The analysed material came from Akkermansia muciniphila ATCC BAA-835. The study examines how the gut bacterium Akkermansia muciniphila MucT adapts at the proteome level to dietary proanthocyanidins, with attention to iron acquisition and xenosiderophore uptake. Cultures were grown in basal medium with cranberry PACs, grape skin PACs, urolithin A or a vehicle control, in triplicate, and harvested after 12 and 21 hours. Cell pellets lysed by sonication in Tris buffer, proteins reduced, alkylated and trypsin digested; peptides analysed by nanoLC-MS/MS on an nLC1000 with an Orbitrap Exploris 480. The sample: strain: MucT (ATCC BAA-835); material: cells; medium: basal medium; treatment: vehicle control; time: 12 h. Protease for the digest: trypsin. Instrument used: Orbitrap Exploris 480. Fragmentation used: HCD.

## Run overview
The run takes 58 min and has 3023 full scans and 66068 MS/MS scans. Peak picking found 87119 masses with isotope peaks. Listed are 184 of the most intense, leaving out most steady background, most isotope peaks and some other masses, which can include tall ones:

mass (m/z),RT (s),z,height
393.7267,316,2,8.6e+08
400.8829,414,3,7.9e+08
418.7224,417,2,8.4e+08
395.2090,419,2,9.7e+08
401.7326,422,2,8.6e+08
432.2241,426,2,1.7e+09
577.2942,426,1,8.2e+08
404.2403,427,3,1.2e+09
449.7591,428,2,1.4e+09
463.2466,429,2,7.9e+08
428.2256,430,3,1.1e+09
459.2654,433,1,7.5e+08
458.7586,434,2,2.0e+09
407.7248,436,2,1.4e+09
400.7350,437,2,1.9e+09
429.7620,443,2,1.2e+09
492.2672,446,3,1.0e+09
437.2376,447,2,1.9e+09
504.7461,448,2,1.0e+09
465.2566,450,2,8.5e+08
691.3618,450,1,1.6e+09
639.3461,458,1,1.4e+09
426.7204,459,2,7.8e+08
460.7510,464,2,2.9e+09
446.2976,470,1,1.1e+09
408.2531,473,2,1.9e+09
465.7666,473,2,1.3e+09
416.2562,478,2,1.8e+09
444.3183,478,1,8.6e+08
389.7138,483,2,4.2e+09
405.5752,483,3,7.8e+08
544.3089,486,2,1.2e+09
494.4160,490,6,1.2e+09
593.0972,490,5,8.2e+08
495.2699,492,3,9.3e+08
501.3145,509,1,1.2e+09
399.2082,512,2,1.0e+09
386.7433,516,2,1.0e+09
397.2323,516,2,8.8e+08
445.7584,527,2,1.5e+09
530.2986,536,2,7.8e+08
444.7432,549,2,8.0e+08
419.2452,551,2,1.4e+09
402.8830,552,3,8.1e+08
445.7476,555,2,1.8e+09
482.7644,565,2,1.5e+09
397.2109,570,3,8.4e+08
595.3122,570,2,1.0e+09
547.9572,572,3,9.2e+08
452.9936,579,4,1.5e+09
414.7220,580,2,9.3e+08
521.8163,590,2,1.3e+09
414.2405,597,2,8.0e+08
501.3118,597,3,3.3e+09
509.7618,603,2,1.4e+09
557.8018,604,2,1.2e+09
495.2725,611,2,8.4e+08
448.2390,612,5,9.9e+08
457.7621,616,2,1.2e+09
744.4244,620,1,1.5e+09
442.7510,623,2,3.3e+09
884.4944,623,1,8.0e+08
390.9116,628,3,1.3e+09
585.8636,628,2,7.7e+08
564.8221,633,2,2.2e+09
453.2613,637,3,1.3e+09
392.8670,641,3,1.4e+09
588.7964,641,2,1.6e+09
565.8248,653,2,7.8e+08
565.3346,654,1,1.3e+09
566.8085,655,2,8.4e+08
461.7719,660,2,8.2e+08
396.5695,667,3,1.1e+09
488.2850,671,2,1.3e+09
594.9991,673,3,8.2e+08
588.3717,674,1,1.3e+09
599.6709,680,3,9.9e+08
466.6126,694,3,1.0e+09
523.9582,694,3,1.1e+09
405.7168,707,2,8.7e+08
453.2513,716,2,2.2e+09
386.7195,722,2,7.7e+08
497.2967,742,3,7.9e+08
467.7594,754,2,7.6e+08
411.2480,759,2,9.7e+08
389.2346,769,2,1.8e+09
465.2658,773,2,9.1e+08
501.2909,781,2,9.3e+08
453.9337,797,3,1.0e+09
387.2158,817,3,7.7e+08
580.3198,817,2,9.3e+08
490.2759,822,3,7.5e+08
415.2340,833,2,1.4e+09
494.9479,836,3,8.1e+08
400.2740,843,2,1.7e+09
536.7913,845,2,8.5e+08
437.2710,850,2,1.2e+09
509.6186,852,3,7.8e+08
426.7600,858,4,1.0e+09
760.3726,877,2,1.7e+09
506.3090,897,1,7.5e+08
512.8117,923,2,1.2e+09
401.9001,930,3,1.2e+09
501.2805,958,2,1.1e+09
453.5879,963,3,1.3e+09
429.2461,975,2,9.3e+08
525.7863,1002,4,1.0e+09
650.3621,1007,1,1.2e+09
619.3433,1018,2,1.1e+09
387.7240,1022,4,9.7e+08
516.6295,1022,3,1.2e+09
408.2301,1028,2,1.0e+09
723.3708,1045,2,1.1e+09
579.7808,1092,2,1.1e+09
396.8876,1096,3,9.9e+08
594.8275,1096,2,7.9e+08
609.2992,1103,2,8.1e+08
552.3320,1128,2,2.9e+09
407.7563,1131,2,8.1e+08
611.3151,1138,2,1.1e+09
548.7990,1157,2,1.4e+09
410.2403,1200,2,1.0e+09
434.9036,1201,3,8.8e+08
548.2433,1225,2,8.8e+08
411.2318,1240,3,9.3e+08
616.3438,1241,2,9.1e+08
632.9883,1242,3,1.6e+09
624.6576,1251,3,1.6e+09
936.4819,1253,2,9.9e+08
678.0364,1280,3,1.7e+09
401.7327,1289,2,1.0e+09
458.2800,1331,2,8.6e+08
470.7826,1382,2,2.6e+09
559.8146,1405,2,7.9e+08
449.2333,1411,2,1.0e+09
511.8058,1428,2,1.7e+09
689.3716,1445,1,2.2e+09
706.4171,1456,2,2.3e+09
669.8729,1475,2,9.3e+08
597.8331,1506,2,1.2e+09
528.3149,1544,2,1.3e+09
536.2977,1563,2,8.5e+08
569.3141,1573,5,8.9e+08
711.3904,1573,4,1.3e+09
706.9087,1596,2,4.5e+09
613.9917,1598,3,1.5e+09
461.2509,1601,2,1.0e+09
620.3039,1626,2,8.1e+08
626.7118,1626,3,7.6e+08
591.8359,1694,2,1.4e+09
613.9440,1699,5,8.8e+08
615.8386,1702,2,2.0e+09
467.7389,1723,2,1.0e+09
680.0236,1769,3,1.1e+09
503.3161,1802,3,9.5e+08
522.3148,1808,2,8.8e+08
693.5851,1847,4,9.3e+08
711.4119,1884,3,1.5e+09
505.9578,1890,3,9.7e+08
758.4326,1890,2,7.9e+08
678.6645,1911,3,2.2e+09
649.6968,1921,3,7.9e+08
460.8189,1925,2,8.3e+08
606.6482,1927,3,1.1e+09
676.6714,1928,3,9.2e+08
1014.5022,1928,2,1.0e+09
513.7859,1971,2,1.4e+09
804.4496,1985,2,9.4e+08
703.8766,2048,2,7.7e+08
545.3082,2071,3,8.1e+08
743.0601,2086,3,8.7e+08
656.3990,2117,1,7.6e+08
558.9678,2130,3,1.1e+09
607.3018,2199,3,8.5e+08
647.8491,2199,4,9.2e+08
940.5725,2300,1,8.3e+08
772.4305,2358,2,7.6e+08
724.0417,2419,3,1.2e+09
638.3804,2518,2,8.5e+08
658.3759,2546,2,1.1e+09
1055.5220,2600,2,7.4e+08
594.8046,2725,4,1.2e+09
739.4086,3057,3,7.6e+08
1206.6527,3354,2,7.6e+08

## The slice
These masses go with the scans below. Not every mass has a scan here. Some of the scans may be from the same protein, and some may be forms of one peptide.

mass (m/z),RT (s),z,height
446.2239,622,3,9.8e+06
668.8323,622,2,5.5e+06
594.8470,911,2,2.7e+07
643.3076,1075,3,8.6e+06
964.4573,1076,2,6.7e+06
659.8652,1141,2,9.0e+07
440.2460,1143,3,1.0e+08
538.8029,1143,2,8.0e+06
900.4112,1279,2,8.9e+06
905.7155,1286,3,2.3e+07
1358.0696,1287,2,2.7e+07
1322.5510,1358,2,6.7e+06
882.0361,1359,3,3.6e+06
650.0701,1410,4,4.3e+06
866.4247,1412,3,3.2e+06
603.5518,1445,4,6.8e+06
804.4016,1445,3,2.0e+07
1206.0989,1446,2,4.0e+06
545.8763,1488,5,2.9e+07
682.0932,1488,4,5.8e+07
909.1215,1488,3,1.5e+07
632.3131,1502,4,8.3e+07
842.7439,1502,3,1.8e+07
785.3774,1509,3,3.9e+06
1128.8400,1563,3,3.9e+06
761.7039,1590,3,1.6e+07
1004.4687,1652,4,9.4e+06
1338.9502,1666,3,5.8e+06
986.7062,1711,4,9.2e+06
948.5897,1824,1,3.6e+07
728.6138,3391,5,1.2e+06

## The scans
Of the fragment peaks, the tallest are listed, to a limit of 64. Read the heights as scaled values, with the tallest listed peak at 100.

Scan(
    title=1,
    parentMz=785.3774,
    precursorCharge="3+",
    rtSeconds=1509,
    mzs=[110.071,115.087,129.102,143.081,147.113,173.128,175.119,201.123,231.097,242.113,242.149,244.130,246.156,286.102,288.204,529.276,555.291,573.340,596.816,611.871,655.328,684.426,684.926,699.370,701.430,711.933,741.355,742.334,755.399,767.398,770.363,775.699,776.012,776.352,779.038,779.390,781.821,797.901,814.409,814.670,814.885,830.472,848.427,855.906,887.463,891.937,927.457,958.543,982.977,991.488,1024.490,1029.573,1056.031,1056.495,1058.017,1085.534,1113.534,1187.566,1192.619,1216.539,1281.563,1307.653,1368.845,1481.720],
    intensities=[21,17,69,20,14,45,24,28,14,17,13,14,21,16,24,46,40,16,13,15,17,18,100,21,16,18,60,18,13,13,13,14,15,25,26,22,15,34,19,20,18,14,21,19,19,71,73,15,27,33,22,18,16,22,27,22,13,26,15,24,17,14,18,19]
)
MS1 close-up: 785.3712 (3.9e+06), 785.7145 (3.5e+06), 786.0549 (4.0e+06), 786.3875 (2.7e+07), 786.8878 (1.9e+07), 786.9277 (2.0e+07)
Call: AATEQASTIC(pam)DYAQEKGEVIR 90%
Peak annotations: y1 (175.119), y2 (288.204), y5 (573.340), y6 (701.430), y7 (830.472), y8 (958.543), y9 (1029.573), y10 (1192.619), y10++ (596.816), y11 (1307.653), y12 (1481.720), y12++ (741.355), y13++ (797.901), y14++ (848.427), y15++ (891.937), y16++ (927.457), y17++ (991.488), b2 (143.081), b3 (244.130), y17-NH3++ (982.977), b8-H2O (742.334), a2 (115.087), prec-H2O+++ (779.390)

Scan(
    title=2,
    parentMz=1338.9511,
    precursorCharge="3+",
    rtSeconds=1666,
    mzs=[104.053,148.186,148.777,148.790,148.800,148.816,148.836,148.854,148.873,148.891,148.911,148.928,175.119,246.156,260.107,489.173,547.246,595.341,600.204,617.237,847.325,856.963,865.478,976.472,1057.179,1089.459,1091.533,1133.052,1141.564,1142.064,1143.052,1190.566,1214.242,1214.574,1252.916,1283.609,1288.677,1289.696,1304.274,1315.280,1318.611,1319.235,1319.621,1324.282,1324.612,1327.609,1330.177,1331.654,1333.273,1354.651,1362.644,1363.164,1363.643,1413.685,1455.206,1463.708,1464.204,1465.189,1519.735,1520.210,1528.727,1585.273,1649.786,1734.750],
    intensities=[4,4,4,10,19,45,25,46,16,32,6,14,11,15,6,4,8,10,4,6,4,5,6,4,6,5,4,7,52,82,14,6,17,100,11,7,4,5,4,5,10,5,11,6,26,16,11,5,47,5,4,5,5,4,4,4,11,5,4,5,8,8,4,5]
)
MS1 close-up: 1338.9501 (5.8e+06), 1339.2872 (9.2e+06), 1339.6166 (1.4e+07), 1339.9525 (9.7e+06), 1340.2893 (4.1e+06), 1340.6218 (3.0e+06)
Call: MQDNQTELETTAAANDTSC(pam)SCPSARELAVTRFQQAR 35%
Peak annotations: y1 (175.119), y2 (246.156), y10++ (595.341), y15++ (865.478), y20++ (1141.564), y25++ (1362.644), y27++ (1463.708), y33+++ (1214.242), b2 (260.107), b4 (489.173), b5 (617.237), b7 (847.325), b9 (1089.459), y15-NH3++ (856.963), y20-NH3++ (1133.052), y21-NH3++ (1190.566), y24-NH3++ (1318.611), y27-NH3++ (1455.206), y28-NH3++ (1519.735), b5-NH3 (600.204), prec-NH3+++ (1333.273), imm. M (104.053), y20++ 13C (1142.064), y27++ 13C (1464.204)

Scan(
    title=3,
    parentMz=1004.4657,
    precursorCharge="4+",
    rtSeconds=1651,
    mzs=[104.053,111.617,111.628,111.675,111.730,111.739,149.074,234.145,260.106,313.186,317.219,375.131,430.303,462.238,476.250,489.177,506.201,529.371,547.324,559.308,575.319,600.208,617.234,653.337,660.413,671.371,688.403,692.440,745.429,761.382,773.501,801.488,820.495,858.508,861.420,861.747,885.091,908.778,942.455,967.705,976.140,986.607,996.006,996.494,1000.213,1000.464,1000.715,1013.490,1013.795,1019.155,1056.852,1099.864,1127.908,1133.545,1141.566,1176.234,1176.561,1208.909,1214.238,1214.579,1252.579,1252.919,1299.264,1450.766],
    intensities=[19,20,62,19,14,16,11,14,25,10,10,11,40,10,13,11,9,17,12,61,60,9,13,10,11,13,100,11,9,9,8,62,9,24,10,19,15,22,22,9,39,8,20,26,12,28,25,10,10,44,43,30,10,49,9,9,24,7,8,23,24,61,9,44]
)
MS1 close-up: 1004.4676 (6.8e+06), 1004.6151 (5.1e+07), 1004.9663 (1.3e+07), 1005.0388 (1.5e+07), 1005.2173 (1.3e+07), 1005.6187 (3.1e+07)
Call: MQDNQTELETTAAANDTSCSC(pam)PSARELAVTRFQQAR 30%
Peak annotations: y17++ (996.006), y20++ (1141.566), y20+++ (761.382), y23+++ (861.420), y24+++ (885.091), y25+++ (908.778), y26+++ (942.455), y27+++ (976.140), y28+++ (1019.155), y29+++ (1056.852), y30+++ (1099.864), y31+++ (1133.545), y32+++ (1176.234), y33+++ (1214.238), y34+++ (1252.579), b2 (260.106), b3 (375.131), b4 (489.177), b5 (617.234), b5-NH3 (600.208), prec-NH3++++ (1000.213), imm. M (104.053), prec-NH3++++ 13C (1000.464), prec-NH3++++ 13C2 (1000.715), y32+++ 13C (1176.561), y33+++ 13C (1214.579), y34+++ 13C (1252.919)

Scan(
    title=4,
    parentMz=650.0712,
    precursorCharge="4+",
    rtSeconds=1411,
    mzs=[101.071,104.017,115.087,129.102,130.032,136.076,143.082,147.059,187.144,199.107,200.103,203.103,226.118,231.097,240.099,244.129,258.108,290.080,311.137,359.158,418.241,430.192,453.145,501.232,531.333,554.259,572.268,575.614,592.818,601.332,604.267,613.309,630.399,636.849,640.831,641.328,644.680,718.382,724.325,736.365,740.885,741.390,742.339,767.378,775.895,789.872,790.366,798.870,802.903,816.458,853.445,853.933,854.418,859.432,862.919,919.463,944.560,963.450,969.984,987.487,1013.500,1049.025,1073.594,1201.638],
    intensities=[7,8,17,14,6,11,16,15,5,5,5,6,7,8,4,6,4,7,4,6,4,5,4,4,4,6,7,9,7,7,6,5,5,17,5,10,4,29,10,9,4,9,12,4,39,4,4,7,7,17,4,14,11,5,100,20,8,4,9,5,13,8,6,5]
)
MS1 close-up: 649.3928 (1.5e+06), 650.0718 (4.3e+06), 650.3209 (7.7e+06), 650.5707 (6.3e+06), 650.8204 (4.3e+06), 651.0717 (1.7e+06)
Compared with scan 1, the neutral mass is about 243.15 Da heavier. The peaks in common include that scan's b2 and b3. Shifted by that mass, divided by the ion's charge: that scan's y6 to 944.560 (y8 here), y7 to 1073.594 (y9 here), y10++ to 718.382 (y12++ here), y12++ to 862.919 (y14++ here), y13++ to 919.463 (y15++ here).
Call: AATEQASTIC(pam)DYAQEKGEVIRDK 90%
Peak annotations: y3 (418.241), y5 (630.399), y7 (816.458), y8 (944.560), y9 (1073.594), y10++ (601.332), y11++ (636.849), y12++ (718.382), y13++ (775.895), y14++ (862.919), y14+++ (575.614), y15++ (919.463), y15+++ (613.309), y16++ (969.984), y17++ (1013.500), y18++ (1049.025), b2 (143.082), b3 (244.129), b5 (501.232), b6 (572.268), y1-H2O (129.102), y10-NH3++ (592.818), y13-NH3++ (767.378), b3-H2O (226.118), b6-H2O (554.259), b8-H2O (742.339), a2 (115.087), internal-QA (200.103), internal-TE-CO (203.103), internal-TE (231.097), internal-EQ-H2O (240.099), internal-EQ (258.108), internal-C(pam)D (290.080), internal-TEQ (359.158), internal-ATEQ (430.192), internal-C(pam)DY (453.145), imm. Q (101.071), imm. Y (136.076)

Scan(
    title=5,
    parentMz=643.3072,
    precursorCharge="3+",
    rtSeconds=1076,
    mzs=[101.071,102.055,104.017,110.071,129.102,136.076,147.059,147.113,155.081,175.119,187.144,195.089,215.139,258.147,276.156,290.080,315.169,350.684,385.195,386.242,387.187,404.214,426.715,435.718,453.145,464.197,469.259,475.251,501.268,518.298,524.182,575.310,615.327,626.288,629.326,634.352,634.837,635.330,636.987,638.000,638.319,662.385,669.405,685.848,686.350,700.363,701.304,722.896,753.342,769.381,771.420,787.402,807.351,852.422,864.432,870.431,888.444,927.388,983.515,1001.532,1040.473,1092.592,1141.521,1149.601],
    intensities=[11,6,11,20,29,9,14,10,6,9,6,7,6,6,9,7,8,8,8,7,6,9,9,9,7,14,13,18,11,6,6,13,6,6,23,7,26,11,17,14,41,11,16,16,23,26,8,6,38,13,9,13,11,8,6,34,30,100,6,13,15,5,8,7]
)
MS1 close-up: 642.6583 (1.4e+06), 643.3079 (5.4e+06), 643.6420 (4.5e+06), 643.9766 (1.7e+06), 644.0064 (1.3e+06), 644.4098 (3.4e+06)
Call: KAATEQASTIC(pam)DYAQEK 90%
Peak annotations: y1 (147.113), y2 (276.156), y3 (404.214), y4 (475.251), y5 (638.319), y6 (753.342), y7 (927.388), y7++ (464.197), y8 (1040.473), y9 (1141.521), b5 (501.268), b6 (629.326), b6++ (315.169), b7 (700.363), b7++ (350.684), b8 (787.402), b9 (888.444), b10 (1001.532), y1-H2O (129.102), y2-H2O (258.147), y3-NH3 (387.187), b8-H2O (769.381), b8-H2O++ (385.195), b9-H2O (870.431), b9-H2O++ (435.718), b10-H2O (983.515), internal-TI-CO (187.144), internal-TI (215.139), internal-C(pam)D (290.080), internal-C(pam)DY (453.145), internal-C(pam)DYA (524.182), imm. Q (101.071), imm. E (102.055), imm. Y (136.076)

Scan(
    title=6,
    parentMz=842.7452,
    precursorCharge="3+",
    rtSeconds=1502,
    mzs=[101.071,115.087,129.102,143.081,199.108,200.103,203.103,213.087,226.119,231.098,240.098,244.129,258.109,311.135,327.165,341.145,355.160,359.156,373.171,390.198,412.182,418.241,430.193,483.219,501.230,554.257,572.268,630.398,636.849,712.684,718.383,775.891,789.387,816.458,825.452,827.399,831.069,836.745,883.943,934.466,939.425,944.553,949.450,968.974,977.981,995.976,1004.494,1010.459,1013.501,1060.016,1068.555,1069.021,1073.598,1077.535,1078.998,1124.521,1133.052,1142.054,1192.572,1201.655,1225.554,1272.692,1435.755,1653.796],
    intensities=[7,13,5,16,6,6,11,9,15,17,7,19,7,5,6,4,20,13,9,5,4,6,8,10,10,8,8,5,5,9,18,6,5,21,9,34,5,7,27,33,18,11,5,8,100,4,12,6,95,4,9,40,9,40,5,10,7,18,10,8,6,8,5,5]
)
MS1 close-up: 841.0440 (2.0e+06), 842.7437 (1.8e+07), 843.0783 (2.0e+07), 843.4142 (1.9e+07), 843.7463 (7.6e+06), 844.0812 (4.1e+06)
Against scan 4, this peptide measures about 71.04 Da lighter. The peaks in common include scan 4's y3, y5, y7, y8, y9, y11++, y12++ and y13++. Moved by the same mass, divided by the ion's charge: scan 4's y14++ to 827.399, y15++ to 883.943, y16++ to 934.466, y17++ to 977.981, y18++ to 1013.501.
Call: AATEQASTICDYAQEKGEVIRDK 99%
Peak annotations: y3 (418.241), y5 (630.398), y7 (816.458), y8 (944.553), y9 (1073.598), y10 (1201.655), y11 (1272.692), y11++ (636.849), y12 (1435.755), y12++ (718.383), y13++ (775.891), y14 (1653.796), y14++ (827.399), y15++ (883.943), y16++ (934.466), y17++ (977.981), y18++ (1013.501), y19++ (1077.535), y20++ (1142.054), y21++ (1192.572), b2 (143.081), b3 (244.129), b4 (373.171), b5 (501.230), b6 (572.268), b21++ (1133.052), y1-H2O (129.102), y17-H2O++ (968.974), y18-H2O++ (1004.494), y19-NH3++ (1069.021), b3-H2O (226.119), b4-H2O (355.160), b5-H2O (483.219), b6-H2O (554.257), a2 (115.087), prec-H2O+++ (836.745), internal-QA (200.103), internal-TE-CO (203.103), internal-TE-H2O (213.087), internal-TE (231.098), internal-EQ-H2O (240.098), internal-EQ (258.109), internal-TEQ-H2O (341.145), internal-TEQ (359.156), internal-ATEQ (430.193), imm. Q (101.071)

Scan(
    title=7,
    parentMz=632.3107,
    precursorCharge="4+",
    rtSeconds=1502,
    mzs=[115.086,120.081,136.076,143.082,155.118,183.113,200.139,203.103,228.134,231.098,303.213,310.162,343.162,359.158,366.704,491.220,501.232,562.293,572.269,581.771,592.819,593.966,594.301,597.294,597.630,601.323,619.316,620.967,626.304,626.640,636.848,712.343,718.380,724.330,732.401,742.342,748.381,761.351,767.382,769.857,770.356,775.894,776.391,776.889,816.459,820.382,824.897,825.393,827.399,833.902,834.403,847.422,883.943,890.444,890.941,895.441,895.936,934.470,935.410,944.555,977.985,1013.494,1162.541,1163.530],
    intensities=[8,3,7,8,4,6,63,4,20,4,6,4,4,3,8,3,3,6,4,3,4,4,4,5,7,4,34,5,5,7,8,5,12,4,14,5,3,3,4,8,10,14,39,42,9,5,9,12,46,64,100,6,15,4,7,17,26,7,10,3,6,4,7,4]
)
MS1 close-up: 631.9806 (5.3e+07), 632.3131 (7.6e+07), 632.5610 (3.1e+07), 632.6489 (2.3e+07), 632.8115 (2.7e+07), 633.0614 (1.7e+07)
The same neutral mass as scan 6, at another charge and at about the same time. Recurring here: that scan's y11++, y12++, y13++, y14++, y15++, y16++, y17++ and y18++.
Call: AATEQASTICDYAQEKGEVIRDK 99%
Peak annotations: y7 (816.459), y8 (944.555), y11++ (636.848), y12++ (718.380), y13++ (775.894), y14++ (827.399), y15++ (883.943), y16++ (934.470), y17++ (977.985), y18++ (1013.494), b2 (143.082), b5 (501.232), b6 (572.269), y10-NH3++ (592.819), y13-NH3++ (767.382), b8-H2O (742.342), a2 (115.086), internal-TEQ (359.158), imm. Y (136.076)

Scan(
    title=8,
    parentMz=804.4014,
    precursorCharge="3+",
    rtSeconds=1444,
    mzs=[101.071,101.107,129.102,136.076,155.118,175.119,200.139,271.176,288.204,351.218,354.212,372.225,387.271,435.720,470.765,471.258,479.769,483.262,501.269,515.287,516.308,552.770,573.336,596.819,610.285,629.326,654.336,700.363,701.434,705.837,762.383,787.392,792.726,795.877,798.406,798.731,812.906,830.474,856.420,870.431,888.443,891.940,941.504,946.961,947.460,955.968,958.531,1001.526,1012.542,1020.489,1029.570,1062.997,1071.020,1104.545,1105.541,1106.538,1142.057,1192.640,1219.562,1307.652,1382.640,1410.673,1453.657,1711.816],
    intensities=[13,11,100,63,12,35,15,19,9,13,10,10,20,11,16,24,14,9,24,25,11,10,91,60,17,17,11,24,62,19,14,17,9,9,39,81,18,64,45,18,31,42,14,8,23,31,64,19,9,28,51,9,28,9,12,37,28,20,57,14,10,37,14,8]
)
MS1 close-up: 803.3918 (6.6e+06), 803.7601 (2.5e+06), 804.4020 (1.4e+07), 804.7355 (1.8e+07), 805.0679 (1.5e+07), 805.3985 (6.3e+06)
Compared with scan 1, this peptide measures about 57.07 Da heavier. The peaks in common include scan 1's y5, y6, y7, y8, y9, y10, y10++ and y11.
Call: KAATEQASTICDYAQEKGEVIR 99%
Peak annotations: y1 (175.119), y2 (288.204), y3 (387.271), y4 (516.308), y5 (573.336), y6 (701.434), y6++ (351.218), y7 (830.474), y8 (958.531), y8++ (479.769), y9 (1029.570), y9++ (515.287), y10 (1192.640), y10++ (596.819), y11 (1307.652), y11++ (654.336), y12 (1410.673), y12++ (705.837), y13++ (762.383), y14++ (812.906), y15 (1711.816), y15++ (856.420), y16++ (891.940), y17++ (955.968), y18++ (1020.489), y19++ (1071.020), y20++ (1106.538), y21++ (1142.057), b2 (200.139), b3 (271.176), b4 (372.225), b5 (501.269), b6 (629.326), b7 (700.363), b8 (787.392), b9 (888.443), b10 (1001.526), b11 (1104.545), b11++ (552.770), b12 (1219.562), b12++ (610.285), b13 (1382.640), b14 (1453.657), y8-NH3 (941.504), y8-H2O++ (470.765), y8-NH3++ (471.258), y9-NH3 (1012.542), y17-H2O++ (946.961), y17-NH3++ (947.460), b4-H2O (354.212), b5-H2O (483.262), b9-H2O (870.431), b9-H2O++ (435.720), a1 (101.107), prec-H2O+++ (798.406), prec-NH3+++ (798.731), imm. Q (101.071), imm. Y (136.076), b11 13C (1105.541)

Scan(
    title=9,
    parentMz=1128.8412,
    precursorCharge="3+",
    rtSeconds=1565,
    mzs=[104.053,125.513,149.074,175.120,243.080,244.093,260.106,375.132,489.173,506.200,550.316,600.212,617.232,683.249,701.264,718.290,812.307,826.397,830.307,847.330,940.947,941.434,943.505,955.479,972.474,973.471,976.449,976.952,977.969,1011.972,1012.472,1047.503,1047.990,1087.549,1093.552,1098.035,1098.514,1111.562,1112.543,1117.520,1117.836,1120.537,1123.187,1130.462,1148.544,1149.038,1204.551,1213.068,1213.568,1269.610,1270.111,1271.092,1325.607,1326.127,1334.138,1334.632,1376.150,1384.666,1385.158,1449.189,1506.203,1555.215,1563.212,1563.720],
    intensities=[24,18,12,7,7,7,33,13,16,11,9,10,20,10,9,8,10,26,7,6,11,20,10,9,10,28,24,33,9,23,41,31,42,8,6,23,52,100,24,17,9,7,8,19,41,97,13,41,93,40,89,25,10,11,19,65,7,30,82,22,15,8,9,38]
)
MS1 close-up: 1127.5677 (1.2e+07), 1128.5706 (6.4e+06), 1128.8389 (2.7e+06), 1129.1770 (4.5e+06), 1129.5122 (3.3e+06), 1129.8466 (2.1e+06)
Call: MQDNQTELETTAAANDTSC(pam)SCPSARELAVTR 65%
Peak annotations: y1 (175.120), y10++ (550.316), y15++ (826.397), y17++ (940.947), y18++ (976.449), y19++ (1011.972), y20++ (1047.503), y22++ (1148.544), y23++ (1213.068), y24++ (1269.610), y25++ (1334.138), y26++ (1384.666), y29++ (1563.212), b2 (260.106), b3 (375.132), b4 (489.173), b5 (617.232), b6 (718.290), b7 (847.330), y23-NH3++ (1204.551), y25-NH3++ (1325.607), y26-NH3++ (1376.150), b2-NH3 (243.080), b5-NH3 (600.212), b6-NH3 (701.264), b7-NH3 (830.307), prec-NH3+++ (1123.187), imm. M (104.053), y18++ 13C (976.952), y19++ 13C (1012.472), y22++ 13C (1149.038), y23++ 13C (1213.568), y24++ 13C (1270.111), y26++ 13C (1385.158)

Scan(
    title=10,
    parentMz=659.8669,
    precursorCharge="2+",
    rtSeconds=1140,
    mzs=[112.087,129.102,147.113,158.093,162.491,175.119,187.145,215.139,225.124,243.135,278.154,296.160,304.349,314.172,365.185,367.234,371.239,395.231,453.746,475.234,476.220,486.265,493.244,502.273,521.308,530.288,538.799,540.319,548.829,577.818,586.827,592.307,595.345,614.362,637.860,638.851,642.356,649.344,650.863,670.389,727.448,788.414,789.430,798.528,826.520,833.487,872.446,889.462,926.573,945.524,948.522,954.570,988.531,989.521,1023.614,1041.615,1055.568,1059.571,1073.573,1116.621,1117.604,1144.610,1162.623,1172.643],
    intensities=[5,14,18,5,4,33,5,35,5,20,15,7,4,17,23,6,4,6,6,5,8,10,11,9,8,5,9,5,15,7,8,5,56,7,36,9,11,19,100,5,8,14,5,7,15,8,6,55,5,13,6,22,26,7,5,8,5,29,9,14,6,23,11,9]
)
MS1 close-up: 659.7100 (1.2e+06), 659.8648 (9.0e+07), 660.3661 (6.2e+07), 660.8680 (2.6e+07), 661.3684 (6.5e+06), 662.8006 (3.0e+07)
Call: ELAVTRFQQAR 99%
Peak annotations: y1 (175.119), y4 (502.273), y5 (649.344), y7++ (453.746), y9++ (538.799), y10++ (595.345), b2 (243.135), b3 (314.172), b6 (670.389), b8 (945.524), b9 (1073.573), b10 (1144.610), y1-NH3 (158.093), y6-NH3 (788.414), y7-NH3 (889.462), y8-NH3 (988.531), y9-NH3 (1059.571), y9-NH3++ (530.288), y10-NH3 (1172.643), y10-NH3++ (586.827), b2-H2O (225.124), b3-H2O (296.160), b4-H2O (395.231), b9-H2O (1055.568), a2 (215.139), a10 (1116.621), prec-H2O++ (650.863), internal-FQQA (475.234), imm. R-NH3 (112.087)
Apparently also in the isolation window: TLRDKLVQSMK, 2+, precursor 659.88. Ions: y1 (147.113), y2 (278.154), y3 (365.185), b3 (371.239), b4 (486.265), y4 (493.244), b5 (614.362), b6 (727.448), b7 (826.520), y7 (833.487), y8 (948.522), b8 (954.570)

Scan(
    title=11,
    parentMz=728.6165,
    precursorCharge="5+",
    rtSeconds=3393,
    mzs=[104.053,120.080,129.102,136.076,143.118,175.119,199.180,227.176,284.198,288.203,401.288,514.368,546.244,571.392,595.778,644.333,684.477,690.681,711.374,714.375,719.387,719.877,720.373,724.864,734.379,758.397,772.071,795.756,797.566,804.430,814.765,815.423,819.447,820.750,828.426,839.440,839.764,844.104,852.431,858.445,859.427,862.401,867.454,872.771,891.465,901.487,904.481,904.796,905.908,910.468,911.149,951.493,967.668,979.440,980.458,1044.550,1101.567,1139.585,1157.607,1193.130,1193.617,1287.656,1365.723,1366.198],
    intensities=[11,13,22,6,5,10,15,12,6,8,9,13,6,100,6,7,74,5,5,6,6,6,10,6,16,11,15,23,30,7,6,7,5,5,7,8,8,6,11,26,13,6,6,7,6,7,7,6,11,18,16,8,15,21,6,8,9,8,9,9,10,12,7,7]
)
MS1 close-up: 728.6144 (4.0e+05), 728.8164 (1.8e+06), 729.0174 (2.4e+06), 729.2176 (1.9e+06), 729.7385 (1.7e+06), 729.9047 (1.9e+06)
Call: KFHEAGEEYVKEKPTQSVLIAMGVGLLIGLLIR 99%
Peak annotations: y1 (175.119), y2 (288.203), y3 (401.288), y4 (514.368), y5 (571.392), y6 (684.477), y7 (797.566), y9 (967.668), b9++ (546.244), b10++ (595.778), b19+++ (734.379), b20++ (1157.607), b20+++ (772.071), b21++ (1193.130), b21+++ (795.756), b22+++ (839.440), b23+++ (858.445), b24+++ (891.465), b25+++ (910.468), internal-LI-CO (199.180), internal-LI (227.176), internal-GLL (284.198), imm. M (104.053), imm. F (120.080), imm. Y (136.076)

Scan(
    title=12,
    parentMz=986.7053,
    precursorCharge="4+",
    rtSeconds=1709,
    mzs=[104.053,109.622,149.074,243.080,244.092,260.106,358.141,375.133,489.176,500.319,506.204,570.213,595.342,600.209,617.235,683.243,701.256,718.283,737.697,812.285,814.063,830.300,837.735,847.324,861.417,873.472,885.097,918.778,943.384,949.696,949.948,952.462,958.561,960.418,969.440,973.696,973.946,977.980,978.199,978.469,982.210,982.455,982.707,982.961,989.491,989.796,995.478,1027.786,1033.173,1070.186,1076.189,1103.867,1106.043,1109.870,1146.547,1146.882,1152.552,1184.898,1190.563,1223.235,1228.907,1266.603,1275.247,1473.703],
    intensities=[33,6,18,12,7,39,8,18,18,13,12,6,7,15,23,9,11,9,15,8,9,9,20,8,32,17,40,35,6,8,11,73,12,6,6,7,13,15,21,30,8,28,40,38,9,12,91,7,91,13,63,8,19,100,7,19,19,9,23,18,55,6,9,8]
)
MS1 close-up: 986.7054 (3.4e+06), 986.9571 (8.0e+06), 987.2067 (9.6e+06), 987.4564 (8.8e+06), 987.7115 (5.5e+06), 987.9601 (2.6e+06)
Call: MQDNQTELETTAAANDTSCSCPSARELAVTRFQQAR 90%
Peak annotations: y10++ (595.342), y20++ (1106.043), y20+++ (737.697), y22+++ (814.063), y23+++ (837.735), y24+++ (861.417), y25+++ (885.097), y26+++ (918.778), y27+++ (952.462), y28+++ (995.478), y29+++ (1033.173), y30+++ (1076.189), y31+++ (1109.870), y32+++ (1152.552), y33+++ (1190.563), y34+++ (1228.907), b2 (260.106), b3 (375.133), b4 (489.176), b5 (617.235), b6 (718.283), b7 (847.324), b8 (960.418), b2-NH3 (243.080), b5-NH3 (600.209), b6-NH3 (701.256), b7-NH3 (830.300), b8-NH3 (943.384), prec-H2O++++ (982.210), prec-NH3++++ (982.455), internal-QD (244.092), imm. M (104.053), prec-NH3++++ 13C (982.707), prec-NH3++++ 13C2 (982.961)

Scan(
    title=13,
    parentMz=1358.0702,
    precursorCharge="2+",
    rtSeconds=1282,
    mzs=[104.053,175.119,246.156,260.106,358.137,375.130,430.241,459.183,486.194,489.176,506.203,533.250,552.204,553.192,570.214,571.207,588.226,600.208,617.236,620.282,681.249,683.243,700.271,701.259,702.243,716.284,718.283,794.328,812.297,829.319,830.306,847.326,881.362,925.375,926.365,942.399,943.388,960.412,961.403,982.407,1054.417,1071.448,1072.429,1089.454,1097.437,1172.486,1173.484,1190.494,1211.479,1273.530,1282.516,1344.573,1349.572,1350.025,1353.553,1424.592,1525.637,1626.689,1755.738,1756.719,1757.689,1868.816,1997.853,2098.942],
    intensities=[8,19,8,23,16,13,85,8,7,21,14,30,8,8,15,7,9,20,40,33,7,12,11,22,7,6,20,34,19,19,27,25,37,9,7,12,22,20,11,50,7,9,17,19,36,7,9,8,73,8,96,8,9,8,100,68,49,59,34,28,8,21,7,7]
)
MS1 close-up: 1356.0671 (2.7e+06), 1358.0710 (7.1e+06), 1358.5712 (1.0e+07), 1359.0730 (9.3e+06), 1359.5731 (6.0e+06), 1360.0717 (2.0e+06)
Compared with scan 12, this peptide measures about 1228.67 Da lighter. Recurring here: that scan's b2, b3, b4, b5, b6, b7 and b8.
Call: MQDNQTELETTAAANDTSC(pam)SCPSAR 90%
Peak annotations: y1 (175.119), y2 (246.156), y4 (430.241), y5 (533.250), y6 (620.282), y7 (794.328), y8 (881.362), y9 (982.407), y10 (1097.437), y11 (1211.479), y12 (1282.516), y13 (1353.553), y14 (1424.592), y15 (1525.637), y16 (1626.689), y17 (1755.738), y18 (1868.816), y19 (1997.853), b2 (260.106), b3 (375.130), b4 (489.176), b5 (617.236), b6 (718.283), b7 (847.326), b8 (960.412), b9 (1089.454), b10 (1190.494), b5-NH3 (600.208), b6-H2O (700.271), b6-NH3 (701.259), b7-H2O (829.319), b7-NH3 (830.306), b8-H2O (942.399), b8-NH3 (943.388), b9-H2O (1071.448), b9-NH3 (1072.429), b10-H2O (1172.486), b10-NH3 (1173.484), b11-H2O (1273.530), b12-H2O (1344.573), internal-QDN (358.137), internal-DNQT (459.183), internal-QDNQ (486.194), imm. M (104.053)

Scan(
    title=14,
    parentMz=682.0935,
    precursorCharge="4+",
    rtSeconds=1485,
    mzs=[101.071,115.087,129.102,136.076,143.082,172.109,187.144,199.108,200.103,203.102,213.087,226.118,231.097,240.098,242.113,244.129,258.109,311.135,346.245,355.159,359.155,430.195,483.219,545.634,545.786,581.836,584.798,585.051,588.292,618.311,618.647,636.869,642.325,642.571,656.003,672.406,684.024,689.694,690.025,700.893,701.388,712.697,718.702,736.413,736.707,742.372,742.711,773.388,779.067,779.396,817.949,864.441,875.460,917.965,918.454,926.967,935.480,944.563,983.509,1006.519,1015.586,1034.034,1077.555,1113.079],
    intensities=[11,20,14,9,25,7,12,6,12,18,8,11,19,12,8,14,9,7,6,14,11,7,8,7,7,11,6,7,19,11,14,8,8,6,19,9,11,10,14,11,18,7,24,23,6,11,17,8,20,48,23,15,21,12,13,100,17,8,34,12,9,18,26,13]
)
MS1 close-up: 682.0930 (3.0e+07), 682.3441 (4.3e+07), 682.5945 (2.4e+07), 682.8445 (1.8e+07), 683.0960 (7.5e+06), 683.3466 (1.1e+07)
Relative to scan 6, the neutral mass is about 199.13 Da heavier. The peaks in common include scan 6's b2 and b3. Moved by the same mass, divided by the ion's charge: scan 6's y7 to 1015.586 (y9 here), y11++ to 736.413 (y13++ here), y12++ to 817.949 (y14++ here), y13++ to 875.460 (y15++ here), y14++ to 926.967 (y16++ here).
Call: AATEQASTICDYAQEKGEVIRDKAK 99%
Peak annotations: y3 (346.245), y9 (1015.586), y11++ (636.869), y12++ (700.893), y13++ (736.413), y14++ (817.949), y14+++ (545.634), y15++ (875.460), y16++ (926.967), y16+++ (618.311), y17++ (983.509), y17+++ (656.003), y18++ (1034.034), y18+++ (689.694), y19++ (1077.555), y19+++ (718.702), y20++ (1113.079), y20+++ (742.372), b2 (143.082), b3 (244.129), y1-H2O (129.102), y16-H2O++ (917.965), y16-NH3++ (918.454), b3-H2O (226.118), b4-H2O (355.159), b5-H2O (483.219), a2 (115.087), internal-QA-CO (172.109), internal-QA (200.103), internal-TE-CO (203.102), internal-TE-H2O (213.087), internal-TE (231.097), internal-EQ-H2O (240.098), internal-EQ (258.109), internal-TEQ (359.155), internal-ATEQ (430.195), imm. Q (101.071), imm. Y (136.076), y16+++ 13C (618.647), y18+++ 13C (690.025), y12++ 13C (701.388), y20+++ 13C (742.711)

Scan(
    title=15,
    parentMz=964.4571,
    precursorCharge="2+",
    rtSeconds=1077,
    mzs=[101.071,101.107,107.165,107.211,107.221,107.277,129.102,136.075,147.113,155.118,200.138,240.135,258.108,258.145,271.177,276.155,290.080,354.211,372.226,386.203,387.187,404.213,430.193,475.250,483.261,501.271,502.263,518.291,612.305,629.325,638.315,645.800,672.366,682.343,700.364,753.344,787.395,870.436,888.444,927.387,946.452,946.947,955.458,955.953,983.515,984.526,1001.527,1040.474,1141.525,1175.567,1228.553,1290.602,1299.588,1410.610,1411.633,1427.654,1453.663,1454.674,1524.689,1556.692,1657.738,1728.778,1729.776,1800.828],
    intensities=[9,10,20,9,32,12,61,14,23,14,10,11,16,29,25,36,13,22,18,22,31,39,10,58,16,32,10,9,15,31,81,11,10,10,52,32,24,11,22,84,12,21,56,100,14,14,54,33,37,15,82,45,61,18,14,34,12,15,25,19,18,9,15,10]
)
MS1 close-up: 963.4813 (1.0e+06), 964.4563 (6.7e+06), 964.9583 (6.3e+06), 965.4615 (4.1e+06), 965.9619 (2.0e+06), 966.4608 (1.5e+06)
The same neutral mass as scan 5, at another charge and at about the same time. Shared peaks include scan 5's y2, y3, y4, y5, y6, y7, y8 and y9.
Call: KAATEQASTIC(pam)DYAQEK 90%
Peak annotations: y1 (147.113), y2 (276.155), y3 (404.213), y4 (475.250), y5 (638.315), y6 (753.344), y7 (927.387), y8 (1040.474), y9 (1141.525), y10 (1228.553), y11 (1299.588), y12 (1427.654), y13 (1556.692), y14 (1657.738), y15 (1728.778), b2 (200.138), b3 (271.177), b4 (372.226), b5 (501.271), b6 (629.325), b7 (700.364), b8 (787.395), b9 (888.444), b10 (1001.527), b11 (1175.567), b12 (1290.602), b12++ (645.800), b13 (1453.663), b14 (1524.689), y1-H2O (129.102), y2-H2O (258.145), y3-H2O (386.203), y3-NH3 (387.187), y12-NH3 (1410.610), b4-H2O (354.211), b5-H2O (483.261), b6-NH3 (612.305), b9-H2O (870.436), b10-H2O (983.515), a1 (101.107), a7 (672.366), prec-H2O++ (955.458), prec-NH3++ (955.953), internal-EQ (258.108), internal-C(pam)D (290.080), internal-ATEQ (430.193), imm. Q (101.071), imm. Y (136.075), b10-H2O 13C (984.526), b13 13C (1454.674), y15 13C (1729.776)

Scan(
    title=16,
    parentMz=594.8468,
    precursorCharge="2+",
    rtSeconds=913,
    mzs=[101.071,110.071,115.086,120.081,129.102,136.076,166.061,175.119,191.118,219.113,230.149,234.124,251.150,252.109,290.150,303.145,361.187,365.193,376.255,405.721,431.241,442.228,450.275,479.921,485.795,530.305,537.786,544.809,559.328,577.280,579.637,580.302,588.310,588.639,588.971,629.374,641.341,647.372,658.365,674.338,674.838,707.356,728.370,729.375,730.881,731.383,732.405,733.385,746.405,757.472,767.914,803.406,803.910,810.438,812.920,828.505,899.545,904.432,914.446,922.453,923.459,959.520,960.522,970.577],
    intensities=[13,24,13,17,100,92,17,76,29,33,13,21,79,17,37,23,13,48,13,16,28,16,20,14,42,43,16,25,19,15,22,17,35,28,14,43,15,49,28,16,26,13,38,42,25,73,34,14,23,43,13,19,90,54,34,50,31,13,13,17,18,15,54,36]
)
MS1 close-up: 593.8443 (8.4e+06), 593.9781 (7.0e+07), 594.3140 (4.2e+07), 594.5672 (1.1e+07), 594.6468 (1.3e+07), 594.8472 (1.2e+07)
Call: AFAAAKVNQIR 99%
Peak annotations: y1 (175.119), y4 (530.305), y5 (629.374), y6 (757.472), y7 (828.505), y8 (899.545), y8++ (450.275), y9 (970.577), y9++ (485.795), y10++ (559.328), b2 (219.113), b3 (290.150), b4 (361.187), a2 (191.118), imm. Q (101.071), imm. F (120.081)
Apparently also in the isolation window: LHNPDYGKKPSEVVYGDVTKK, 4+, precursor 594.32. Ions: b2 (251.150), b3 (365.193), y3 (376.255), y6 (647.372), y7 (810.438)

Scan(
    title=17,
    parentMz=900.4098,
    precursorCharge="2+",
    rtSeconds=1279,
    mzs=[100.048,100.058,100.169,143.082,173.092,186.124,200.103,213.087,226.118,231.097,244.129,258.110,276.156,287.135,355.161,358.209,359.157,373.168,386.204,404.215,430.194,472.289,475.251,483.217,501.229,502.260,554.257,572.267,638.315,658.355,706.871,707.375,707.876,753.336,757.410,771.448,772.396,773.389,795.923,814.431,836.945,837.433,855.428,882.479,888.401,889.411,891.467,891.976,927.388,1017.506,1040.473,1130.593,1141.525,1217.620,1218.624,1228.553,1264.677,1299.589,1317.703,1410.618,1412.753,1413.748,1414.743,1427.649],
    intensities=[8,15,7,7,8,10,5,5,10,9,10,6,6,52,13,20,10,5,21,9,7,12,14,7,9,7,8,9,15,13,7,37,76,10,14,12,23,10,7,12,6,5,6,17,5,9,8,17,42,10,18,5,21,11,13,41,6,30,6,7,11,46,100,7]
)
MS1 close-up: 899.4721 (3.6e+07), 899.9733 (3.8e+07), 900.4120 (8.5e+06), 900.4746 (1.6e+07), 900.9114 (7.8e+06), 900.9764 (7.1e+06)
Against scan 15, the neutral mass is about 128.09 Da lighter. Recurring here: that scan's y5, y6, y7, y8, y9, y10, y11 and y12. Shifted by that mass: that scan's b3 to 143.082 (b2 here), b4 to 244.129 (b3 here), b5 to 373.168 (b4 here), b6 to 501.229 (b5 here), b7 to 572.267 (b6 here).
Call: AATEQASTIC(pam)DYAQEK 90%
Peak annotations: y2 (276.156), y3 (404.215), y4 (475.251), y5 (638.315), y6 (753.336), y7 (927.388), y8 (1040.473), y9 (1141.525), y10 (1228.553), y11 (1299.589), y12 (1427.649), b2 (143.082), b3 (244.129), b4 (373.168), b5 (501.229), b6 (572.267), y3-H2O (386.204), y12-NH3 (1410.618), b3-H2O (226.118), b4-H2O (355.161), b5-H2O (483.217), b6-H2O (554.257), b9-H2O (855.428), internal-QAS (287.135), internal-TEQ (359.157), internal-ATEQ (430.194)

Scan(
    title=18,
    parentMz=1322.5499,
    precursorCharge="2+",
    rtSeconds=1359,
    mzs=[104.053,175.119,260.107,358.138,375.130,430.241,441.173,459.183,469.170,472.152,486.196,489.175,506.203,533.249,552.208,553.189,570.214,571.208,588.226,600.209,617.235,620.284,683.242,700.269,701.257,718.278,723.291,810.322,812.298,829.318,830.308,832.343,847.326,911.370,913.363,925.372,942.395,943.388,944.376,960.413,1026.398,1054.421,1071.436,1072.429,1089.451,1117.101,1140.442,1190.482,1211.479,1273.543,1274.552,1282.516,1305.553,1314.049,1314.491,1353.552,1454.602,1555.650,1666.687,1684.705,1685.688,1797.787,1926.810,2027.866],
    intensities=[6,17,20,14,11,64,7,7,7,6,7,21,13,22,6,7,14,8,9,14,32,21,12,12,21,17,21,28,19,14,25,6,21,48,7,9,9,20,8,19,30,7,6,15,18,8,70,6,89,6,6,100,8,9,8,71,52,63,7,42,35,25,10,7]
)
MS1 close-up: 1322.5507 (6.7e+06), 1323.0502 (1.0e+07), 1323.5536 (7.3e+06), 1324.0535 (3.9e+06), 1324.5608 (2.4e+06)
Relative to scan 13, the neutral mass is about 71.04 Da lighter. Shared peaks include scan 13's b6, b7, b8, b9, y1, y4, y5 and y6. Moved by the same mass: that scan's y7 to 723.291, y8 to 810.322, y9 to 911.370, y10 to 1026.398, y11 to 1140.442.
Call: MQDNQTELETTAAANDTSCSCPSAR 99%
Peak annotations: y1 (175.119), y4 (430.241), y5 (533.249), y6 (620.284), y7 (723.291), y8 (810.322), y9 (911.370), y10 (1026.398), y11 (1140.442), y12 (1211.479), y13 (1282.516), y14 (1353.552), y15 (1454.602), y16 (1555.650), y17 (1684.705), y18 (1797.787), y19 (1926.810), y20 (2027.866), b2 (260.107), b3 (375.130), b4 (489.175), b5 (617.235), b6 (718.278), b7 (847.326), b8 (960.413), b9 (1089.451), y17-H2O (1666.687), b4-NH3 (472.152), b5-NH3 (600.209), b6-H2O (700.269), b6-NH3 (701.257), b7-H2O (829.318), b8-H2O (942.395), b8-NH3 (943.388), b9-H2O (1071.436), b9-NH3 (1072.429), b11-H2O (1273.543), prec-NH3++ (1314.049), internal-QDN (358.138), internal-DNQT (459.183), internal-QDNQ (486.196), imm. M (104.053), b11-H2O 13C (1274.552)

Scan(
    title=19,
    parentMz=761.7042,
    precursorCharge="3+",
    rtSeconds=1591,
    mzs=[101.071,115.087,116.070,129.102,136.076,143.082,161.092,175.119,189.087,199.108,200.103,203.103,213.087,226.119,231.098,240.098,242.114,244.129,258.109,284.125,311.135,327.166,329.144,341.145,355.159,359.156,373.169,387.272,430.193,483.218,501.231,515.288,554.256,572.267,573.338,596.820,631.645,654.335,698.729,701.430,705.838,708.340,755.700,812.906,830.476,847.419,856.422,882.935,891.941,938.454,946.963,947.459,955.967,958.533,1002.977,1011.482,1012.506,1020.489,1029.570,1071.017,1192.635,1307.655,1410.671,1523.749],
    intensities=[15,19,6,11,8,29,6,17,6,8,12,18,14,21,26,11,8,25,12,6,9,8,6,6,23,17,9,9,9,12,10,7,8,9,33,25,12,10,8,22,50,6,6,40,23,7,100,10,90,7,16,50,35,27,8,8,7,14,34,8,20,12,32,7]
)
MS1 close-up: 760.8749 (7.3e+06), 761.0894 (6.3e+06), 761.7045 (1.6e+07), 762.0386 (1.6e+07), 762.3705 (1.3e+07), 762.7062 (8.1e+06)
Relative to scan 1, the neutral mass is about 71.02 Da lighter. The peaks in common include scan 1's y5, y6, y7, y8, y9, y10, y10++ and y11. Shifted by that mass, divided by the ion's charge: that scan's y12 to 1410.671, y12++ to 705.838, y14++ to 812.906, y15++ to 856.422, y16++ to 891.941.
Call: AATEQASTICDYAQEKGEVIR 99%
Peak annotations: y1 (175.119), y3 (387.272), y5 (573.338), y6 (701.430), y7 (830.476), y8 (958.533), y9 (1029.570), y9++ (515.288), y10 (1192.635), y10++ (596.820), y11 (1307.655), y11++ (654.335), y12 (1410.671), y12++ (705.838), y13 (1523.749), y14++ (812.906), y15++ (856.422), y16++ (891.941), y17++ (955.967), y18++ (1020.489), y19++ (1071.017), b2 (143.082), b3 (244.129), b4 (373.169), b5 (501.231), b6 (572.267), y15-H2O++ (847.419), y16-H2O++ (882.935), y17-H2O++ (946.963), y17-NH3++ (947.459), y18-H2O++ (1011.482), b3-H2O (226.119), b4-H2O (355.159), b5-H2O (483.218), b6-H2O (554.256), a2 (115.087), prec-H2O+++ (755.700), internal-ST-CO (161.092), internal-ST (189.087), internal-QA (200.103), internal-TE-CO (203.103), internal-TE-H2O (213.087), internal-TE (231.098), internal-EQ-H2O (240.098), internal-EQ (258.109), internal-EQA-H2O (311.135), internal-EQA (329.144), internal-TEQ-H2O (341.145), internal-TEQ (359.156), internal-ATEQ (430.193), imm. Q (101.071), imm. Y (136.076)

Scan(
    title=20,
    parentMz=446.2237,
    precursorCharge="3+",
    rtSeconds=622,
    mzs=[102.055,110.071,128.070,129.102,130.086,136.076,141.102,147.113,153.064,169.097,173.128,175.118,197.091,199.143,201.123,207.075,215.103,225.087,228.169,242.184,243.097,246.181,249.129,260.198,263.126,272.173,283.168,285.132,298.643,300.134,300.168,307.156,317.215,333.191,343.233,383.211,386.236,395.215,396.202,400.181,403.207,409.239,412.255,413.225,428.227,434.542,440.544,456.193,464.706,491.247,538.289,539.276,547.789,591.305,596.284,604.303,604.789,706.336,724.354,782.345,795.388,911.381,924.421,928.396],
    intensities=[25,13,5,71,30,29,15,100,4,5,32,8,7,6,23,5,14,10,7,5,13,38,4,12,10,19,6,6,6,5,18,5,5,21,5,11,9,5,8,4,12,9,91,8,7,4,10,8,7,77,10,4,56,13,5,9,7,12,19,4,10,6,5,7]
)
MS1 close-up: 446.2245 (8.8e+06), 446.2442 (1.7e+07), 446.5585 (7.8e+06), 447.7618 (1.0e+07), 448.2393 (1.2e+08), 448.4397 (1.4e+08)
Call: KFHEAGEEYVK 99%
Peak annotations: y1 (147.113), y2 (246.181), y3 (409.239), y4 (538.289), y6 (724.354), y7 (795.388), y8 (924.421), y10++ (604.789), b3 (413.225), b5++ (307.156), b8++ (464.706), y1-H2O (129.102), y1-NH3 (130.086), y2-H2O (228.169), y6-H2O (706.336), b3-H2O (395.215), b3-NH3 (396.202), b4-NH3++ (263.126), b5-NH3 (596.284), b5-NH3++ (298.643), b7-NH3 (782.345), b8-NH3 (911.381), b8-NH3++ (456.193), prec-NH3+++ (440.544), imm. E (102.055), imm. H (110.071), imm. Y (136.076)

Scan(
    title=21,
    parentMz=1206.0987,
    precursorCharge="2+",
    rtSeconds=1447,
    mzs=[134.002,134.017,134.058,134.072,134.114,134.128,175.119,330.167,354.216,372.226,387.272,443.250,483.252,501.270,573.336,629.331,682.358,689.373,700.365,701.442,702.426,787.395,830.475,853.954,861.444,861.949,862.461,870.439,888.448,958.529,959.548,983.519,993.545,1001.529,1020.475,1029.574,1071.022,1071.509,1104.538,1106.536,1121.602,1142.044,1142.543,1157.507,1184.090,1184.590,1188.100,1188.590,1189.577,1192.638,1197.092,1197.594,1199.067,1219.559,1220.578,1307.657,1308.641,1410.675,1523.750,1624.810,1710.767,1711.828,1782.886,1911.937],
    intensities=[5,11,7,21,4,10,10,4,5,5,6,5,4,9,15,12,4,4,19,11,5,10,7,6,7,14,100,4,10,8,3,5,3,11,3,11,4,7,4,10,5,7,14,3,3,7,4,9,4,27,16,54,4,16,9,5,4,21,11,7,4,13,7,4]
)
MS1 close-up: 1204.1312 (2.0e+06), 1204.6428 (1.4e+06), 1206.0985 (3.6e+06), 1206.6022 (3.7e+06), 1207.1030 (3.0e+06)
Same neutral mass as scan 8, at another charge and at about the same time. Shared peaks include that scan's y10, y11, y12, y15, y18++, y19++, y20++ and y21++.
Call: KAATEQASTICDYAQEKGEVIR 99%
Peak annotations: y1 (175.119), y3 (387.272), y5 (573.336), y6 (701.442), y7 (830.475), y8 (958.529), y9 (1029.574), y10 (1192.638), y11 (1307.657), y12 (1410.675), y13 (1523.750), y14 (1624.810), y15 (1711.828), y16 (1782.886), y18++ (1020.475), y19++ (1071.022), y20++ (1106.536), y21++ (1142.044), b4 (372.226), b5 (501.270), b6 (629.331), b7 (700.365), b8 (787.395), b9 (888.448), b10 (1001.529), b11 (1104.538), b12 (1219.559), b16 (1710.767), b4-H2O (354.216), b5-H2O (483.252), b7-H2O (682.358), b9-H2O (870.439), b10-H2O (983.519), prec-H2O++ (1197.092), prec-NH3++ (1197.594), y21++ 13C (1142.543)

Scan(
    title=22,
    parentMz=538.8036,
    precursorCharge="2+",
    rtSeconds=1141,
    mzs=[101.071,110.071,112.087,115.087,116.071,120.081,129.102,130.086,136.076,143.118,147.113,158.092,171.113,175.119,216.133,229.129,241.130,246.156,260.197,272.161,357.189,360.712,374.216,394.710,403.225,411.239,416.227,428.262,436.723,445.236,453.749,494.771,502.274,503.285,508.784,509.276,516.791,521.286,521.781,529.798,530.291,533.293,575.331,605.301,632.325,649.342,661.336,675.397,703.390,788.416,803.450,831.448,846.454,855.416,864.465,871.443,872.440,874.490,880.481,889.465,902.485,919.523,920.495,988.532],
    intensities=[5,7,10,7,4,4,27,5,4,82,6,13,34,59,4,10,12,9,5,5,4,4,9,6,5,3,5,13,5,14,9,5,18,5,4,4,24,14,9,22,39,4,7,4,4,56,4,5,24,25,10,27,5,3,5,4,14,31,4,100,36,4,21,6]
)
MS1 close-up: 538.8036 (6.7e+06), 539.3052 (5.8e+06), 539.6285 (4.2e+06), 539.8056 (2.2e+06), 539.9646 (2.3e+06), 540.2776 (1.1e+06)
Relative to scan 10, the neutral mass is about 242.13 Da lighter. The two peak together, so the shorter may have broken off the longer in the ion source. Shared peaks include that scan's y1, y4, y5 and y7++. Shifted by that mass: that scan's b6 to 428.262 (b4 here), b8 to 703.390 (b6 here), b9 to 831.448 (b7 here), b10 to 902.485 (b8 here).
Call: AVTRFQQAR 99%
Peak annotations: y1 (175.119), y2 (246.156), y3 (374.216), y4 (502.274), y5 (649.342), y6++ (403.225), y7++ (453.749), y8++ (503.285), b2 (171.113), b3 (272.161), b4 (428.262), b5 (575.331), b6 (703.390), b7 (831.448), b7++ (416.227), b8 (902.485), y1-NH3 (158.092), y2-NH3 (229.129), y3-NH3 (357.189), y6-NH3 (788.416), y6-NH3++ (394.710), y7-NH3 (889.465), y7-NH3++ (445.236), y8-NH3 (988.532), y8-NH3++ (494.771), b4-NH3 (411.239), a2 (143.118), a6 (675.397), a7 (803.450), a8 (874.490), prec-H2O++ (529.798), prec-NH3++ (530.291), imm. Q (101.071), imm. R-NH3 (112.087), imm. F (120.081)

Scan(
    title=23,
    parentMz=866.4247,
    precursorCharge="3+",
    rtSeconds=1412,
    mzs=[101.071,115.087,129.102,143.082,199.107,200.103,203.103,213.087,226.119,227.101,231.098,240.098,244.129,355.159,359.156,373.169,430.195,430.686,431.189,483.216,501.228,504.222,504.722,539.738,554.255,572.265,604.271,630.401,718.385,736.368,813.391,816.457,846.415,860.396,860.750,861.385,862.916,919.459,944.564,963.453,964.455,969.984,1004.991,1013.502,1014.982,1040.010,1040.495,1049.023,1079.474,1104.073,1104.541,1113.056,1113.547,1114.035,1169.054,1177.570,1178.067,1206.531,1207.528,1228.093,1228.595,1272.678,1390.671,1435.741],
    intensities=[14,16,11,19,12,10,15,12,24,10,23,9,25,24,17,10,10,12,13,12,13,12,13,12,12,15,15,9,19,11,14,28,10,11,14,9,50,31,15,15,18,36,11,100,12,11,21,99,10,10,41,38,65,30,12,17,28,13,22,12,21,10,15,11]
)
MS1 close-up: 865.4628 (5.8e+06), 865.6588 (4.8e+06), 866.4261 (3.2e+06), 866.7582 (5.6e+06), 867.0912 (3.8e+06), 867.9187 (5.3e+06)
Same neutral mass as scan 4, in a different charge state and at about the same time. Shared peaks include that scan's y7, y8, y12++, y14++, y15++, y16++, y17++ and y18++.
Call: AATEQASTIC(pam)DYAQEKGEVIRDK 75%
Peak annotations: y5 (630.401), y7 (816.457), y8 (944.564), y11 (1272.678), y12 (1435.741), y12++ (718.385), y14++ (862.916), y15++ (919.459), y16++ (969.984), y17++ (1013.502), y18++ (1049.023), y19++ (1113.056), y20++ (1177.570), y21++ (1228.093), b2 (143.082), b3 (244.129), b4 (373.169), b5 (501.228), b6 (572.265), y1-H2O (129.102), y17-NH3++ (1004.991), y18-H2O++ (1040.010), y18-NH3++ (1040.495), y19-NH3++ (1104.541), y20-NH3++ (1169.054), b3-H2O (226.119), b4-H2O (355.159), b5-H2O (483.216), b6-H2O (554.255), a2 (115.087), prec-NH3+++ (860.750), internal-QA (200.103), internal-TE-CO (203.103), internal-TE-H2O (213.087), internal-TE (231.098), internal-TEQ (359.156), internal-ATEQ (430.195), imm. Q (101.071), y20++ 13C (1178.067), y21++ 13C (1228.595)

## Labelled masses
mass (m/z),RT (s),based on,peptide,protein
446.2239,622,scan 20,KFHEAGEEYVK,DUF883 domain-containing protein (B2ULW2)
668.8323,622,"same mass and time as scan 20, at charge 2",KFHEAGEEYVK,DUF883 domain-containing protein (B2ULW2)
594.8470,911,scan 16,AFAAAKVNQIR,DUF883 domain-containing protein (B2ULW2)
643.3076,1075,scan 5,KAATEQASTIC(pam)DYAQEK,DUF883 domain-containing protein (B2ULW2)
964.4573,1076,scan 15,KAATEQASTIC(pam)DYAQEK,DUF883 domain-containing protein (B2ULW2)
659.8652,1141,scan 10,ELAVTRFQQAR,DUF883 domain-containing protein (B2ULW2)
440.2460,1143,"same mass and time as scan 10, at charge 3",ELAVTRFQQAR,DUF883 domain-containing protein (B2ULW2)
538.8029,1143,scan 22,AVTRFQQAR,DUF883 domain-containing protein (B2ULW2)
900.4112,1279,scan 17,AATEQASTIC(pam)DYAQEK,DUF883 domain-containing protein (B2ULW2)
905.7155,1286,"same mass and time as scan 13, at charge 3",MQDNQTELETTAAANDTSC(pam)SCPSAR,DUF883 domain-containing protein (B2ULW2)
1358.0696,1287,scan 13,MQDNQTELETTAAANDTSC(pam)SCPSAR,DUF883 domain-containing protein (B2ULW2)
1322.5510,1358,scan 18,MQDNQTELETTAAANDTSCSCPSAR,DUF883 domain-containing protein (B2ULW2)
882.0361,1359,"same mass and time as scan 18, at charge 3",MQDNQTELETTAAANDTSCSCPSAR,DUF883 domain-containing protein (B2ULW2)
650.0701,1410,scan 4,AATEQASTIC(pam)DYAQEKGEVIRDK,DUF883 domain-containing protein (B2ULW2)
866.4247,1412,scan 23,AATEQASTIC(pam)DYAQEKGEVIRDK (uncertain),"DUF883 domain-containing protein (B2ULW2), if the peptide is right"
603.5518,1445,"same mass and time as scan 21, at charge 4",KAATEQASTICDYAQEKGEVIR,DUF883 domain-containing protein (B2ULW2)
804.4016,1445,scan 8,KAATEQASTICDYAQEKGEVIR,DUF883 domain-containing protein (B2ULW2)
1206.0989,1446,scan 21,KAATEQASTICDYAQEKGEVIR,DUF883 domain-containing protein (B2ULW2)
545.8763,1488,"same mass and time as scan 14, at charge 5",AATEQASTICDYAQEKGEVIRDKAK,DUF883 domain-containing protein (B2ULW2)
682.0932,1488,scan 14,AATEQASTICDYAQEKGEVIRDKAK,DUF883 domain-containing protein (B2ULW2)
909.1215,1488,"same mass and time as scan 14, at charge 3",AATEQASTICDYAQEKGEVIRDKAK,DUF883 domain-containing protein (B2ULW2)
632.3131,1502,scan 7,AATEQASTICDYAQEKGEVIRDK,DUF883 domain-containing protein (B2ULW2)
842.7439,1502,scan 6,AATEQASTICDYAQEKGEVIRDK,DUF883 domain-containing protein (B2ULW2)
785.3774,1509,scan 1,AATEQASTIC(pam)DYAQEKGEVIR,DUF883 domain-containing protein (B2ULW2)
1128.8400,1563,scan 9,MQDNQTELETTAAANDTSC(pam)SCPSARELAVTR (uncertain),"DUF883 domain-containing protein (B2ULW2), if the peptide is right"
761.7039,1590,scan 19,AATEQASTICDYAQEKGEVIR,DUF883 domain-containing protein (B2ULW2)
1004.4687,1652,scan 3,MQDNQTELETTAAANDTSCSC(pam)PSARELAVTRFQQAR (only a guess),"DUF883 domain-containing protein (B2ULW2), if the peptide is right"
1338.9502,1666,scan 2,MQDNQTELETTAAANDTSC(pam)SCPSARELAVTRFQQAR (only a guess),"DUF883 domain-containing protein (B2ULW2), if the peptide is right"
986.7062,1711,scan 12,MQDNQTELETTAAANDTSCSCPSARELAVTRFQQAR,DUF883 domain-containing protein (B2ULW2)
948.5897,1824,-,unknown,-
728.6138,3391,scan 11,KFHEAGEEYVKEKPTQSVLIAMGVGLLIGLLIR,DUF883 domain-containing protein (B2ULW2)

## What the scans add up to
- Scans 1, 4, 5, 6, 7, 8, 10, 11, 12, 13, 14, 15, 16, 17, 18, 19, 20, 21 and 22: 13 peptides of DUF883 domain-containing protein (Amuc_0162, B2ULW2). These scans cover residues 1-106 of its 108 residues. Scans 2, 3, 9 and 23 may belong here too.